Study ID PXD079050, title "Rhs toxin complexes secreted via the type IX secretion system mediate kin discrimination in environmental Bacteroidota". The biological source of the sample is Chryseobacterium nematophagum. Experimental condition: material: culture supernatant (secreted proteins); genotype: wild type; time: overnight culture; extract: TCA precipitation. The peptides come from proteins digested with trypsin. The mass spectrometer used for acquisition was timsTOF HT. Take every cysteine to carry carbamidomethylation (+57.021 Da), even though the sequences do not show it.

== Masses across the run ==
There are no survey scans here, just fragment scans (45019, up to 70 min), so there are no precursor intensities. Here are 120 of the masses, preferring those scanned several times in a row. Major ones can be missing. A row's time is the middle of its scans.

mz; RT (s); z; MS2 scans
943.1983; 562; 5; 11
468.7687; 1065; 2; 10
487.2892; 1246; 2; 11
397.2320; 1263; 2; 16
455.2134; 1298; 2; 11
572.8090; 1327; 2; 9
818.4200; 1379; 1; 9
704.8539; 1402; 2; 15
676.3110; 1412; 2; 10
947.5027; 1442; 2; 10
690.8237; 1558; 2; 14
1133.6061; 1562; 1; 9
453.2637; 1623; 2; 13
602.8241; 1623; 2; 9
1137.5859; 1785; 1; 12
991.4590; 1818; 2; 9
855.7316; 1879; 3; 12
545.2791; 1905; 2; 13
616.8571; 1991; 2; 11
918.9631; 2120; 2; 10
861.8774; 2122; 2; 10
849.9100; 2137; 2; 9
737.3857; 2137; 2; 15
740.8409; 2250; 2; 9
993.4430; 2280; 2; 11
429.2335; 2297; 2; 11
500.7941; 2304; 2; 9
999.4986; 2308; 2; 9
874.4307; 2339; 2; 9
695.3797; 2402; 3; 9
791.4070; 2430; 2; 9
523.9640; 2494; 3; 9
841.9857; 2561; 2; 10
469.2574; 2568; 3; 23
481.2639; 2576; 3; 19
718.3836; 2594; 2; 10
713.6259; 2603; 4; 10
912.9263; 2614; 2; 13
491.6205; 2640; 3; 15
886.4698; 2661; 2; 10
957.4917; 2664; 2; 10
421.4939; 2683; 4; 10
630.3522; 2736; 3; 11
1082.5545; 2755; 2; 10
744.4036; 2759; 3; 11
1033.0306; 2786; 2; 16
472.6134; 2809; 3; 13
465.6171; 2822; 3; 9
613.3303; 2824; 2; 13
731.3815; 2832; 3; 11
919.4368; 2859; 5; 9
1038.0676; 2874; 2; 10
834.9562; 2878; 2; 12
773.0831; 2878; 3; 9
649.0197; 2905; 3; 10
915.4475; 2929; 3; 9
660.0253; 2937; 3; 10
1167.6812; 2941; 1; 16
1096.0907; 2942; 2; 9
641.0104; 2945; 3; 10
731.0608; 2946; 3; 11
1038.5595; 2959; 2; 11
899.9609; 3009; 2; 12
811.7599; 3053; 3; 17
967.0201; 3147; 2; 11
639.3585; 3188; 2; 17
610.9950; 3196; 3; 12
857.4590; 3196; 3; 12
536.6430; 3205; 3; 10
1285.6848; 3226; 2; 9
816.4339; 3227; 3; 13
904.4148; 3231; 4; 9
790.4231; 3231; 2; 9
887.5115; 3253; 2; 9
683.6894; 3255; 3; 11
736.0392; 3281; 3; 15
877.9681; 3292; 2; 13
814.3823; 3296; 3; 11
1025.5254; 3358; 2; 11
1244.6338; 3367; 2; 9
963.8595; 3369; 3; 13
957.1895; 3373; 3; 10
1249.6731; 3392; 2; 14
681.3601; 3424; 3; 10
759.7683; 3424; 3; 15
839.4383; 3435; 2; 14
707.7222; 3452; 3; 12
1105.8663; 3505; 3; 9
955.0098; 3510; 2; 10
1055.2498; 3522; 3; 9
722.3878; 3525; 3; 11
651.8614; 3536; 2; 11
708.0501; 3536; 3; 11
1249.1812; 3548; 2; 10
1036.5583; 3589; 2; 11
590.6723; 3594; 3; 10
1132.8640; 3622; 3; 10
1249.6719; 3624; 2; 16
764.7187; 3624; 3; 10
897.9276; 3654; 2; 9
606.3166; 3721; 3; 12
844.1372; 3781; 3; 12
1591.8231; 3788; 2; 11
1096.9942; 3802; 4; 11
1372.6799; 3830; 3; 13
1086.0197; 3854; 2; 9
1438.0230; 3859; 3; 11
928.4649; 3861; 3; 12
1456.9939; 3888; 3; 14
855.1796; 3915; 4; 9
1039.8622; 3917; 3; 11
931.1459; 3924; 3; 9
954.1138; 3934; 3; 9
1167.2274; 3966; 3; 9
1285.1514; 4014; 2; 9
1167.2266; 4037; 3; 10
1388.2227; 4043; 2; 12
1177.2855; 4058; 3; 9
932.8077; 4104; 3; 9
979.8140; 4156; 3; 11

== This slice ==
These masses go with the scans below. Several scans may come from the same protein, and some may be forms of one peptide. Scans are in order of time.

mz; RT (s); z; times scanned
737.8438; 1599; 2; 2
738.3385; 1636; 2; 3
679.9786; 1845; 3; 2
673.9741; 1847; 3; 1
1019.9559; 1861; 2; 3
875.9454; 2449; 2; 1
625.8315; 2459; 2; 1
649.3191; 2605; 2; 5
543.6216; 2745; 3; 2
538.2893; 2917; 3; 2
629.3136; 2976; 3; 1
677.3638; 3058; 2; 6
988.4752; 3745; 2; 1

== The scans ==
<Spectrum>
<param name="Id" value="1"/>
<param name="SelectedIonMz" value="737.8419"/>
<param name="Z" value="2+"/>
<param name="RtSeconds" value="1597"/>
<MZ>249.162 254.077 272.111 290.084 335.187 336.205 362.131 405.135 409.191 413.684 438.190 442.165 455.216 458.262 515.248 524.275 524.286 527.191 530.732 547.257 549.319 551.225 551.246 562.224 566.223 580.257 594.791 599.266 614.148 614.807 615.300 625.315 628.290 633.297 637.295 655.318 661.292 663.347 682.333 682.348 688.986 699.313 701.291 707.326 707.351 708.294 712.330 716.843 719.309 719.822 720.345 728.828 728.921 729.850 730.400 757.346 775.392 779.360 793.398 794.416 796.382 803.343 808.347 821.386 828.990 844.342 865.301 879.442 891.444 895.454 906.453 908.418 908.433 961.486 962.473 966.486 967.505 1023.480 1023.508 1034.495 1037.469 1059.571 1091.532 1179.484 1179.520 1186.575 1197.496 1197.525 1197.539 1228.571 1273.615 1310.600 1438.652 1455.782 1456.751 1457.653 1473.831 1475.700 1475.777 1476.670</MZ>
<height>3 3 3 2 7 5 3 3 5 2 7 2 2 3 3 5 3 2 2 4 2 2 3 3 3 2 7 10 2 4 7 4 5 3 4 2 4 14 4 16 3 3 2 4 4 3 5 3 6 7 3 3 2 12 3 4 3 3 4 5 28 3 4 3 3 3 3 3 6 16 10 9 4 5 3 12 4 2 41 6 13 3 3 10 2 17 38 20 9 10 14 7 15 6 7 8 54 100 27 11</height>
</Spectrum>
Putative IDs: {"NSSYGAVNGTYDVK": "almost certain, 99%"}
Protein: T9SS C-terminal target domain-containing protein (D1632_01235, A0A3M7LGC4)
Assignments:
mz,ion
524.275,y4+
562.224,b6-H2O+
625.315,y5+
628.290,y12-H2O++
637.295,y12++
661.292,b7-H2O+
682.348,y6+
728.828,precursor-H2O++
779.360,y7-NH3+
796.382,y7+
895.454,y8+
966.486,y9+
1023.508,y10+
1186.575,y11+
1273.615,y12+

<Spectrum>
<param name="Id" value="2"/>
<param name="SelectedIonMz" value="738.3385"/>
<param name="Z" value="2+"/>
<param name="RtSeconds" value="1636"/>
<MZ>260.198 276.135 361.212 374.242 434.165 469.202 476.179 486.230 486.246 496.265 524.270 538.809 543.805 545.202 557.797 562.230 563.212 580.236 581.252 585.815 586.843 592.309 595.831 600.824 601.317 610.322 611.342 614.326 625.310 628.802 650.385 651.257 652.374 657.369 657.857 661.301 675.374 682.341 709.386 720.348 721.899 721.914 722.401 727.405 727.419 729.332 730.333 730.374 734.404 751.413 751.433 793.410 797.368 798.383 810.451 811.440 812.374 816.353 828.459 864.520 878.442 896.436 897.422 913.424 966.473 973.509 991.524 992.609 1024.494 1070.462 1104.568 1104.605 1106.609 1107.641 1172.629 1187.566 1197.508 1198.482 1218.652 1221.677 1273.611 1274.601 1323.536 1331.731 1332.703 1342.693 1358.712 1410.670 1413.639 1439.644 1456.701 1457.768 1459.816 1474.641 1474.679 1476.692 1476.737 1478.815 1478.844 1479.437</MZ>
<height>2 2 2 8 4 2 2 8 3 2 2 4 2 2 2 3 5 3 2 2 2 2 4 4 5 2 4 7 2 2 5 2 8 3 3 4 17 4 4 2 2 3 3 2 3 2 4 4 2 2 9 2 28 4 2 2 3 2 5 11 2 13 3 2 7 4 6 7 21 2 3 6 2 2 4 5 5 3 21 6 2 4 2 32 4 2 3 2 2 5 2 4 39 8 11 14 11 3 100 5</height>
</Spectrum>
Compared with scan 1, this peptide measures about 0.99 Da heavier. Shared peaks include scan 1's y4+ and y6+. Shifted by that mass: scan 1's y7+ to 797.368, y8+ to 896.436, y10+ to 1024.494, y11+ to 1187.566, y12+ to 1274.601.
Putative IDs: {"NSSYGAVN(deam)GTYDVK": "almost certain, 99%"}
Protein: T9SS C-terminal target domain-containing protein (D1632_01235, A0A3M7LGC4)
Assignments:
mz,ion
361.212,y3+
434.165,b4-H2O+
524.270,y4+
562.230,b6-H2O+
563.212,b6-NH3+
580.236,b6+
661.301,b7-H2O+
682.341,y6+
729.332,precursor-H2O++
797.368,y7+
896.436,y8+
1024.494,y10+
1187.566,y11+
1274.601,y12+

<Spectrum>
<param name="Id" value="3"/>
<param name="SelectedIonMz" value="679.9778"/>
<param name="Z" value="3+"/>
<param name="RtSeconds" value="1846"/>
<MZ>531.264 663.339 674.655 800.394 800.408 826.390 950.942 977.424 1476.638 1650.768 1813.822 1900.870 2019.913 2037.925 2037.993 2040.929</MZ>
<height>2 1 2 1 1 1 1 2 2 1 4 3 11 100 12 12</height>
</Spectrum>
Putative IDs: {"HSYNVFNDFNHTSQATR": "highly likely, 90%"}
Protein: T9SS C-terminal target domain-containing protein (D1632_01235, A0A3M7LGC4)
Assignments:
mz,ion
531.264,y9++
663.339,y6+
800.394,y7+
950.942,y16++
977.424,b8+
1476.638,b12+
1650.768,y14+
1813.822,y15+
1900.870,y16+
2037.925,precursor+

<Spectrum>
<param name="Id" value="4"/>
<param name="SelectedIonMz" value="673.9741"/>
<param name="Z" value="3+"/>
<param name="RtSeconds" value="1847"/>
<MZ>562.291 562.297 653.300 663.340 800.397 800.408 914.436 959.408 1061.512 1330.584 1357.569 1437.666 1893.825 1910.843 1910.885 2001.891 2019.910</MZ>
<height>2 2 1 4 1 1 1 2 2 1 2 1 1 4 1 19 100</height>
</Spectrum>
Putative IDs: {"HS(-h2o)YNVFNDFNHTSQATR": "less likely, 30%", "HSYNVFND(-h2o)FNHTSQATR": "less likely, 10%"}
Positional isomers that this scan does not fully resolve.
Protein: T9SS C-terminal target domain-containing protein (D1632_01235, A0A3M7LGC4), if the peptide is right
Assignments under the best match:
mz,ion
562.297,y5+
663.340,y6+
800.397,y7+
914.436,y8+
959.408,b8+
1061.512,y9+
1357.569,b11+
1437.666,y12+
2019.910,precursor+

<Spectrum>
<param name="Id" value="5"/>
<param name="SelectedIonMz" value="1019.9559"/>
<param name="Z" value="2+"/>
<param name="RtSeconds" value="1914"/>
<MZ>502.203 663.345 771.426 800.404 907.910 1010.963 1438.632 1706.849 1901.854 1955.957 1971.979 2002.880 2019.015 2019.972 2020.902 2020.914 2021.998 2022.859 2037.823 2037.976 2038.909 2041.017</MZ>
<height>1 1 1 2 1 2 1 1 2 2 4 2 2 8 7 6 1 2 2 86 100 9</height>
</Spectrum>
Putative IDs: {"HSYNVFNDFN(deam)HTSQATR": "about even, 45%", "HSYNVFN(deam)DFNHTSQATR": "about even, 40%"}
Positional isomers that this scan does not fully resolve.
Protein: T9SS C-terminal target domain-containing protein (D1632_01235, A0A3M7LGC4)
Assignments under the best match:
mz,ion
502.203,b4+
663.345,y6+
800.404,y7+
907.910,y15++
1010.963,precursor-H2O++
1438.632,y12+
1901.854,y16+
2038.909,precursor+

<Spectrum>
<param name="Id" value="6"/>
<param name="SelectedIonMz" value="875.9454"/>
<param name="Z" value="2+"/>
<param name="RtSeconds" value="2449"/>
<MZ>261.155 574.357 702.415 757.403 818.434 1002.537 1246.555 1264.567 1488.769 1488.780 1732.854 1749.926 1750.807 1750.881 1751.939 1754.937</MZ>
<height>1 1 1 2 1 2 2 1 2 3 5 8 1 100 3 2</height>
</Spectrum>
Putative IDs: {"DFTQEKNWQSLINK": "highly likely, 90%"}
Protein: T9SS C-terminal target domain-containing protein (D1632_01235, A0A3M7LGC4)
Assignments:
mz,ion
261.155,y2+
574.357,y5+
702.415,y6+
818.434,y13++
1002.537,y8+
1246.555,b10-H2O+
1264.567,b10+
1488.780,y12+
1750.881,precursor+

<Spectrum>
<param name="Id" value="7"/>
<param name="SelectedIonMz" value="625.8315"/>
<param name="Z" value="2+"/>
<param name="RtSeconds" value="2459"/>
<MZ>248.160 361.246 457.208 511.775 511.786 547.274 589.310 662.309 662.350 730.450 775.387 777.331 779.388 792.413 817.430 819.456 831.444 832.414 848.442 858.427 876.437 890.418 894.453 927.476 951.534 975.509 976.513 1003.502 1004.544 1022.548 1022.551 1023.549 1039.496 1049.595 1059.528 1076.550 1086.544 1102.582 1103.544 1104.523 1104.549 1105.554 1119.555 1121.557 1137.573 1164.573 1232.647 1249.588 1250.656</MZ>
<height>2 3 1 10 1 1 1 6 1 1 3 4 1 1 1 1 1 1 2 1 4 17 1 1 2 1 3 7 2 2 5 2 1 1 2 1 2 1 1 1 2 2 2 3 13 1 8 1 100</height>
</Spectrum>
Putative IDs: {"IDGFRWDLTK": "almost certain, 99%"}
Protein: T9SS C-terminal target domain-containing protein (D1632_01235, A0A3M7LGC4)
Assignments:
mz,ion
248.160,y2+
361.246,y3+
511.775,y8++
589.310,b5+
662.350,y5+
775.387,b6+
890.418,b7+
975.509,a8+
1003.502,b8+
1022.548,y8+
1023.549,y8+ 13C
1076.550,a9+
1086.544,b9-H2O+
1104.549,b9+
1105.554,b9+ 13C
1119.555,y9-H2O+
1137.573,y9+
1250.656,precursor+

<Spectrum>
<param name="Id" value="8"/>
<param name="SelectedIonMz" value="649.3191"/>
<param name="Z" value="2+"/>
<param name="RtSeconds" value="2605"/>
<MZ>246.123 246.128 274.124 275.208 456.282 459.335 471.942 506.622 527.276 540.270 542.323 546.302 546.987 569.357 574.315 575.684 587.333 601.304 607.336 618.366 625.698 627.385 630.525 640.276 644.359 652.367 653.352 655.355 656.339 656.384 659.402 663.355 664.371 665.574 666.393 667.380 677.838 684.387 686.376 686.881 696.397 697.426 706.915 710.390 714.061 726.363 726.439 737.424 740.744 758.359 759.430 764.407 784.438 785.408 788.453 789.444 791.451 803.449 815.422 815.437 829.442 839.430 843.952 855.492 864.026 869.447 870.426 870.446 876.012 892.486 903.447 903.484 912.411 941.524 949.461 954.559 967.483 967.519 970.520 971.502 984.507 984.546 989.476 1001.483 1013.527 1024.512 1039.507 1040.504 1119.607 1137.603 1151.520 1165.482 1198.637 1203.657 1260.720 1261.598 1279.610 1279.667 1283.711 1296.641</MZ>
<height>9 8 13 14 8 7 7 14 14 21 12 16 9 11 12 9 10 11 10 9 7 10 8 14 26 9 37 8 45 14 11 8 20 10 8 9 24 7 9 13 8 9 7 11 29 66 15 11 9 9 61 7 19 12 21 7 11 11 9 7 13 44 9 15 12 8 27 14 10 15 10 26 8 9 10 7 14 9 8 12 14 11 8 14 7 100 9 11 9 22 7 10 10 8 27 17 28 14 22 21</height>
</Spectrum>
Putative IDs: {"CLGQWLTEYK": "almost certain, 99%"}
Protein: T9SS C-terminal target domain-containing protein (D1632_01235, A0A3M7LGC4)
Assignments:
mz,ion
246.128,a2+
274.124,b2+
540.270,y4+
653.352,y5+
758.359,b6+
839.430,y6+
949.461,y7-H2O+
967.483,y7+
1024.512,y8+
1137.603,y9+
1151.520,b9+

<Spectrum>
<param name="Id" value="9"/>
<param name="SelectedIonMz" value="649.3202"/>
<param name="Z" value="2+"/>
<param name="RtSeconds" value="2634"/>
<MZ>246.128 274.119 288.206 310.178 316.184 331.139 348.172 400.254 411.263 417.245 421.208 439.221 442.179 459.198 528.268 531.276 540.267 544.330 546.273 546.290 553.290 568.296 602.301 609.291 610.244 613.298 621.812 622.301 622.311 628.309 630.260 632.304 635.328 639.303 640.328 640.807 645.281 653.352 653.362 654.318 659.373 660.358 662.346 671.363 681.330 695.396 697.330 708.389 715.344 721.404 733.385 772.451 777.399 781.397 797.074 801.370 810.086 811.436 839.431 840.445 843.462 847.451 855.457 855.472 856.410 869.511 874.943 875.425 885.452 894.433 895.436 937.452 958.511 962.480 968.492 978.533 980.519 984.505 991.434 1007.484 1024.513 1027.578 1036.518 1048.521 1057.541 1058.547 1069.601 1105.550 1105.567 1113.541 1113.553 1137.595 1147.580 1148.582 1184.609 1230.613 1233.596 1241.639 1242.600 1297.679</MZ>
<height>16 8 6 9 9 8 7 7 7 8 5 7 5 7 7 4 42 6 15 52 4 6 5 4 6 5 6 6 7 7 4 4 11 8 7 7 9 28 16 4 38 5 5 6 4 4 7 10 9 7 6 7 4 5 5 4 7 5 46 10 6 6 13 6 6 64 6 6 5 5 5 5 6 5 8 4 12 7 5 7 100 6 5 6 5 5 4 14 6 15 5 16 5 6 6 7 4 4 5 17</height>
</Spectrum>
The same precursor as scan 8 and at about the same time. The peaks in common include scan 8's b2+, y4+, y5+, y6+, y8+ and y9+.
Putative IDs: {"CLGQWLTEYK": "almost certain, 99%"}
Protein: T9SS C-terminal target domain-containing protein (D1632_01235, A0A3M7LGC4)
Assignments:
mz,ion
246.128,a2+
274.119,b2+
310.178,y2+
331.139,b3+
421.208,y3-H2O+
439.221,y3+
442.179,b4-NH3+
459.198,b4+
540.267,y4+
640.807,precursor-NH3++
645.281,b5+
653.352,y5+
839.431,y6+
1007.484,y8-NH3+
1024.513,y8+
1137.595,y9+
Probable second peptide in the scan: FGTAEKPINFVFHGGSGSTLEEIR (4+), giving y2+ 288.206, y3+ 417.245, y4+ 546.290, y5+ 659.373, y7+ 847.451, y10+ 1048.521, y11+ 1105.550, b10+ 1105.567, y12+ 1242.600

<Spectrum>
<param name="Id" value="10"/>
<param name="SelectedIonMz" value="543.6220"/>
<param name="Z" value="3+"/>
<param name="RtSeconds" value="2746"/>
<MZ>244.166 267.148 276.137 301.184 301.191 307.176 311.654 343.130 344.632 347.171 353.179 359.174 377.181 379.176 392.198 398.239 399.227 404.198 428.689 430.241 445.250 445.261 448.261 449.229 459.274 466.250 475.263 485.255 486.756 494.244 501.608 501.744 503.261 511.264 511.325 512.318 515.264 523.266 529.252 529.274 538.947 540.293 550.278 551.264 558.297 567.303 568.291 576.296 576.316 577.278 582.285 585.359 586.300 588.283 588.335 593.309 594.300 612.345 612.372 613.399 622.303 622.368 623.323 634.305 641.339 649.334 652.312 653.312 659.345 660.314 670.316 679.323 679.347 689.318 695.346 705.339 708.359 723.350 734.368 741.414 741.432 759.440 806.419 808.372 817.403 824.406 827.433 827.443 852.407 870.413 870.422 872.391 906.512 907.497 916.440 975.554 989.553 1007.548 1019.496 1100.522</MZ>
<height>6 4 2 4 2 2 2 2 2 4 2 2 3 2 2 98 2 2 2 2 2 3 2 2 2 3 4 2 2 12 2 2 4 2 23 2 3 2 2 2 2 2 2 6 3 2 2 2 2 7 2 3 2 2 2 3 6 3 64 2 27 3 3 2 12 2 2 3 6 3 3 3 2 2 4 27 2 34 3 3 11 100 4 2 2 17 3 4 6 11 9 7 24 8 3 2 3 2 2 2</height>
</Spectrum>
Putative IDs: {"M(ox)KAFGATFFTIPGPK": "almost certain, 99%"}
Protein: T9SS C-terminal target domain-containing protein (D1632_01235, A0A3M7LGC4)
Assignments:
mz,ion
244.166,y2+
276.137,b2+
301.184,y3+
311.654,b6++
347.171,b3+
377.181,FGAT internal
398.239,y4+
445.250,y8-NH3++
466.250,a4+
494.244,b4+
511.325,y5+
551.264,b5+
612.372,y6+
622.303,b6+
705.339,b7-H2O+
723.350,b7+
741.414,y14++
741.432,y7-H2O+
759.440,y7+
806.419,b8-CH4SO+
852.407,b8-H2O+
870.422,b8+
906.512,y8+
989.553,y9-H2O+
1007.548,y9+
1100.522,b10-H2O+

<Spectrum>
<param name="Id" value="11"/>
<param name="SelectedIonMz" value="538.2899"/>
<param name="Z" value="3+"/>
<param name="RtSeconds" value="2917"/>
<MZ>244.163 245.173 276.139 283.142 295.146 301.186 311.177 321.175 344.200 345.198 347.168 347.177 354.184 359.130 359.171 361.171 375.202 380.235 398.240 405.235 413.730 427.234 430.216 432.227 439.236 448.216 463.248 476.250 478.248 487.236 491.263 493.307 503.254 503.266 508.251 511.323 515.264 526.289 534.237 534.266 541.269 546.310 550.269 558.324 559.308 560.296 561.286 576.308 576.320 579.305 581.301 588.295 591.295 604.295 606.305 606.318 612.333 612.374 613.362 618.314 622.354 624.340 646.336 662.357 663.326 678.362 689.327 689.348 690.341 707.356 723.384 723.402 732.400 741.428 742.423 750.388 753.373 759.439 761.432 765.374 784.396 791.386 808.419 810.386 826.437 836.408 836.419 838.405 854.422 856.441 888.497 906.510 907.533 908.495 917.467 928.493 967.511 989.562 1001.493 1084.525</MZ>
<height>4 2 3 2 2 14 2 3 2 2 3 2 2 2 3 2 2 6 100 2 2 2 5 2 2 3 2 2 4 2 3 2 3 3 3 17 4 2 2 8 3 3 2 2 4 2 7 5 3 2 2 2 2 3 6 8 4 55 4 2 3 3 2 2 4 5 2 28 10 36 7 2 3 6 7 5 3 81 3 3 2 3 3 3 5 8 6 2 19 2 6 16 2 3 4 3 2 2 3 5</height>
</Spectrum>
Relative to scan 10, the neutral mass is about 16.00 Da lighter. The peaks in common include scan 10's y2+, y3+, y4+, y5+, y6+, y7+ and y8+. Shifted by that mass: scan 10's b4+ to 478.248, b6+ to 606.305, b7+ to 707.356, b8+ to 854.422.
Putative IDs: {"MKAFGATFFTIPGPK": "almost certain, 99%"}
Protein: T9SS C-terminal target domain-containing protein (D1632_01235, A0A3M7LGC4)
Assignments:
mz,ion
244.163,y2+
295.146,b6-NH3++
301.186,y3+
347.168,AFGA internal
354.184,b7++
398.240,y4+
478.248,b4+
511.323,y5+
559.308,y11-H2O++
588.295,b6-H2O+
606.305,b6+
612.374,y6+
689.348,b7-H2O+
707.356,b7+
732.400,y14-H2O++
741.428,y7-H2O+
742.423,y7-NH3+
759.439,y7+
836.408,b8-H2O+
854.422,b8+
888.497,y8-H2O+
906.510,y8+
1001.493,b9+
1084.525,b10-H2O+

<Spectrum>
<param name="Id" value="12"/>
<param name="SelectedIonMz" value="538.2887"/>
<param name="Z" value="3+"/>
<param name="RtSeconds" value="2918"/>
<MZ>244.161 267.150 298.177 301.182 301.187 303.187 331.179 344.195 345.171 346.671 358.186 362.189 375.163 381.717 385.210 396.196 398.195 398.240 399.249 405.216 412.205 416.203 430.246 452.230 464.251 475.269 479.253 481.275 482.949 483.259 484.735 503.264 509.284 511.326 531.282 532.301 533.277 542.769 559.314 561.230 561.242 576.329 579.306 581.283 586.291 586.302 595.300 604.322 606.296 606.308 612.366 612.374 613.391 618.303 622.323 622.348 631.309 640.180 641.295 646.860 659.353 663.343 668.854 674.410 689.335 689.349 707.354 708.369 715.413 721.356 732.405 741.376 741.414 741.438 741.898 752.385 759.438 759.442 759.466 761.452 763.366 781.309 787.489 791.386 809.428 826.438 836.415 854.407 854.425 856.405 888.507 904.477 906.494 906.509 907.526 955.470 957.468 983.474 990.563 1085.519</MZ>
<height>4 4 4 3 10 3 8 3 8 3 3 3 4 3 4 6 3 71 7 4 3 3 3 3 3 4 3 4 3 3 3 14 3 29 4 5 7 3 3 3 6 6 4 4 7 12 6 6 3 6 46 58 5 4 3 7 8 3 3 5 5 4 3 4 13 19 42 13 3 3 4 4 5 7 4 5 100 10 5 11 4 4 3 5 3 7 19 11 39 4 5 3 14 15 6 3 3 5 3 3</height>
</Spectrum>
Same precursor as scan 11 and at about the same time. Recurring here: scan 11's b7+, b8+, y3+, y4+, y5+, y6+, y7+ and y8+.
Putative IDs: {"MKAFGATFFTIPGPK": "almost certain, 99%"}
Protein: T9SS C-terminal target domain-containing protein (D1632_01235, A0A3M7LGC4)
Assignments:
mz,ion
298.177,y6-NH3++
301.187,y3+
303.187,a3+
331.179,b3+
398.240,y4+
511.326,y5+
531.282,y10-NH3++
542.769,b10-H2O++
606.308,b6+
612.374,y6+
668.854,y13-NH3++
689.349,b7-H2O+
707.354,b7+
732.405,y14-H2O++
741.414,y14++
741.438,y7-H2O+
759.442,y7+
836.415,b8-H2O+
854.425,b8+
888.507,y8-H2O+
906.509,y8+
983.474,b9-H2O+
1085.519,b10-NH3+

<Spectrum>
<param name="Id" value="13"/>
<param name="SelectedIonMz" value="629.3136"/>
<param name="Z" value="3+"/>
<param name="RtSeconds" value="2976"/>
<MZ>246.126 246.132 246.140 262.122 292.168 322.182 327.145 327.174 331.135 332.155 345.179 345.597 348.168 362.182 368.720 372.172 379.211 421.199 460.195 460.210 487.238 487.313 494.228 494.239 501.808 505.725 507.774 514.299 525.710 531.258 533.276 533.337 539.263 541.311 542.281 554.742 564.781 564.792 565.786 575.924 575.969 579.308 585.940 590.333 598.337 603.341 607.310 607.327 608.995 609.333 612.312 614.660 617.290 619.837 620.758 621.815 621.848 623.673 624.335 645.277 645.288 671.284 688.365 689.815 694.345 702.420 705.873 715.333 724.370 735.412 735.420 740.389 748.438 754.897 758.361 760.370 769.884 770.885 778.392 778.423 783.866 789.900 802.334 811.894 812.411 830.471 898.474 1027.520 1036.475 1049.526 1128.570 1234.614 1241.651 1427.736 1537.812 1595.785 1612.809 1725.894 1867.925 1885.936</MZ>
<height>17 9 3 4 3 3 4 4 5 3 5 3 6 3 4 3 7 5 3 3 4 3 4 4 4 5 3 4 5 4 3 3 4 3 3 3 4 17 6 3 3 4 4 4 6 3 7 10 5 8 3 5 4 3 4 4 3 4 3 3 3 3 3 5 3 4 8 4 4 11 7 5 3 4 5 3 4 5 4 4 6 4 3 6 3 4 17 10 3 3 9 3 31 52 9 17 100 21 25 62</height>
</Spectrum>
Against scan 9, the neutral mass is about 588.29 Da heavier. The peaks in common include scan 9's b5+. Moved by the same mass: that scan's y2+ to 898.474 (y7+ here), y3+ to 1027.520 (y8+ here), y4+ to 1128.570 (y9+ here), y5+ to 1241.651 (y10+ here), y6+ to 1427.736 (y11+ here).
Putative IDs: {"CLGQWLTEYKIDGFR": "almost certain, 99%"}
Protein: T9SS C-terminal target domain-containing protein (D1632_01235, A0A3M7LGC4)
Assignments:
mz,ion
246.126,a2+
292.168,YK internal
322.182,y2+
362.182,y3-NH3+
379.211,y3+
494.239,y4+
564.792,y9++
575.969,y14+++
607.327,y5+
612.312,y10-H2O++
617.290,a5+
645.277,b5+
735.412,y6+
758.361,b6+
769.884,y12-NH3++
778.392,y12++
898.474,y7+
1027.520,y8+
1128.570,y9+
1241.651,y10+
1427.736,y11+
1595.785,y13-NH3+
1612.809,y13+
1725.894,y14+
1885.936,precursor+

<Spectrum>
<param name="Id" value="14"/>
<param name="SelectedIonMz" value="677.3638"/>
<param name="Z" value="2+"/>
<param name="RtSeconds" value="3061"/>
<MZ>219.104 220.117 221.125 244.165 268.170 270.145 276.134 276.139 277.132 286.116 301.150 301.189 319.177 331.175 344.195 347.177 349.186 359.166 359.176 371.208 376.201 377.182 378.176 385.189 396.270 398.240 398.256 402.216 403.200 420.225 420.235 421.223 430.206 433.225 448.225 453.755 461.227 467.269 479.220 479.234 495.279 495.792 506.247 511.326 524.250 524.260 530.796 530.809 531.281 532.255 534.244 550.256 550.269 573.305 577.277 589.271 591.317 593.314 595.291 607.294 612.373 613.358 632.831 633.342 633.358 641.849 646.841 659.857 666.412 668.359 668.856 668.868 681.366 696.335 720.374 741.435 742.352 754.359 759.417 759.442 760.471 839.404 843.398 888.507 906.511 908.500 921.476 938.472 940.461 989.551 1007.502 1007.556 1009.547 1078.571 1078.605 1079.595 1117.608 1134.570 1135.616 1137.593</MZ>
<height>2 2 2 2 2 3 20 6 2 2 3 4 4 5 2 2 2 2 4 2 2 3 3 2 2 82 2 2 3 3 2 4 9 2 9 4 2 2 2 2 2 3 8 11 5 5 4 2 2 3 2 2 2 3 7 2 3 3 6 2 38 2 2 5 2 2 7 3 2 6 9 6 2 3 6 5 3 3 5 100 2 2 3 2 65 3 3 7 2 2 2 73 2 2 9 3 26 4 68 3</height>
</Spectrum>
Compared with scan 12, this peptide measures about 259.13 Da lighter. The peaks in common include scan 12's y3+, y4+, y5+, y6+, y7+ and y8+. Shifted by that mass: scan 12's b6+ to 347.177 (b4+ here), b7+ to 448.225 (b5+ here), b8+ to 595.291 (b6+ here).
Putative IDs: {"AFGATFFTIPGPK": "almost certain, 99%"}
Protein: T9SS C-terminal target domain-containing protein (D1632_01235, A0A3M7LGC4)
Assignments:
mz,ion
244.165,y2+
276.134,b3+
301.189,y3+
319.177,a4+
347.177,b4+
377.182,FGAT internal
398.240,y4+
420.225,a5+
430.206,b5-H2O+
448.225,b5+
453.755,y8++
495.279,y9-H2O++
511.326,y5+
530.796,y10-H2O++
531.281,y10-NH3++
577.277,b6-H2O+
595.291,b6+
612.373,y6+
632.831,y12-H2O++
633.342,y12-NH3++
641.849,y12++
668.359,precursor-H2O++
668.856,precursor-NH3++
741.435,y7-H2O+
742.352,b7+
759.442,y7+
843.398,b8+
888.507,y8-H2O+
906.511,y8+
938.472,b9-H2O+
989.551,y9-H2O+
1007.556,y9+
1078.605,y10+
1117.608,y11-H2O+
1135.616,y11+

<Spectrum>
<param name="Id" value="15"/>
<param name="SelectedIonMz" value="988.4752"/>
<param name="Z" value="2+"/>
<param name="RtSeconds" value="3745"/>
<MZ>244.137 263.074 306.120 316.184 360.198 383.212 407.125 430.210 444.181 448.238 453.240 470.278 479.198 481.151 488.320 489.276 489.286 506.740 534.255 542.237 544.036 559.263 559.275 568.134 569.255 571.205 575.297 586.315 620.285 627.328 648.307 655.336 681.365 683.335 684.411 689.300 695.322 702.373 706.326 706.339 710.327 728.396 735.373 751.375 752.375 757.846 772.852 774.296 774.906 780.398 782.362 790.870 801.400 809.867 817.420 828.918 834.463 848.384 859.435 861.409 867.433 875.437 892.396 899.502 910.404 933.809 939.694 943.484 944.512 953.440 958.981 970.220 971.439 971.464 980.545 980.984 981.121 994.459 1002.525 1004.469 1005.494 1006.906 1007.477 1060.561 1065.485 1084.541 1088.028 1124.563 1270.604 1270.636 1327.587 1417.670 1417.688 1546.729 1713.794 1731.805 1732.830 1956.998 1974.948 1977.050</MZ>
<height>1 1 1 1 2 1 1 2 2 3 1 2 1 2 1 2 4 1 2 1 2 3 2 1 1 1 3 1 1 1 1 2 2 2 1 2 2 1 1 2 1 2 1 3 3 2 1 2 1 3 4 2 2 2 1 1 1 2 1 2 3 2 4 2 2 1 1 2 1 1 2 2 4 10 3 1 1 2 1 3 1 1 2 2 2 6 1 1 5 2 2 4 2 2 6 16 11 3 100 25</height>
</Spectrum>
Putative IDs: {"MIWQFGELGYDFSINR": "highly likely, 90%"}
Protein: T9SS C-terminal target domain-containing protein (D1632_01235, A0A3M7LGC4)
Assignments:
mz,ion
489.276,y4+
534.255,y9-NH3++
542.237,b4-NH3+
559.275,b4+
689.300,b5-NH3+
706.339,b5+
751.375,y6+
892.396,b7+
953.440,y8-H2O+
971.464,y8+
1005.494,b8+
1084.541,y9+
1270.604,y11+
1417.670,y12+
1713.794,y14-H2O+
1731.805,y14+

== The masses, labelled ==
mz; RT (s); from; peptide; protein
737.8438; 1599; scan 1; NSSYGAVNGTYDVK; T9SS C-terminal target domain-containing protein (A0A3M7LGC4)
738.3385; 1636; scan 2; NSSYGAVN(deam)GTYDVK; T9SS C-terminal target domain-containing protein (A0A3M7LGC4)
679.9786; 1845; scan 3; HSYNVFNDFNHTSQATR; T9SS C-terminal target domain-containing protein (A0A3M7LGC4)
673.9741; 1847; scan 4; HS(-h2o)YNVFNDFNHTSQATR (only a guess); T9SS C-terminal target domain-containing protein (A0A3M7LGC4), if the peptide is right
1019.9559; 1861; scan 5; HSYNVFNDFN(deam)HTSQATR (site uncertain); T9SS C-terminal target domain-containing protein (A0A3M7LGC4)
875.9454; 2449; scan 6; DFTQEKNWQSLINK; T9SS C-terminal target domain-containing protein (A0A3M7LGC4)
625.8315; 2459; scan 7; IDGFRWDLTK; T9SS C-terminal target domain-containing protein (A0A3M7LGC4)
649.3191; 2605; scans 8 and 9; CLGQWLTEYK; T9SS C-terminal target domain-containing protein (A0A3M7LGC4)
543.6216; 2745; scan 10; M(ox)KAFGATFFTIPGPK; T9SS C-terminal target domain-containing protein (A0A3M7LGC4)
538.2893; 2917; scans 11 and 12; MKAFGATFFTIPGPK; T9SS C-terminal target domain-containing protein (A0A3M7LGC4)
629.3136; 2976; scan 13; CLGQWLTEYKIDGFR; T9SS C-terminal target domain-containing protein (A0A3M7LGC4)
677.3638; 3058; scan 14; AFGATFFTIPGPK; T9SS C-terminal target domain-containing protein (A0A3M7LGC4)
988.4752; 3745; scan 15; MIWQFGELGYDFSINR; T9SS C-terminal target domain-containing protein (A0A3M7LGC4)

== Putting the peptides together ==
- Scans 1, 2, 3, 5, 6, 7, 8, 9, 10, 11, 12, 13, 14 and 15: 9 peptides of T9SS C-terminal target domain-containing protein (D1632_01235, A0A3M7LGC4). These scans cover residues 383-396, 500-516, 522-541, 661-674 and 683-713 of its 946 residues. Scan 4 may belong here too.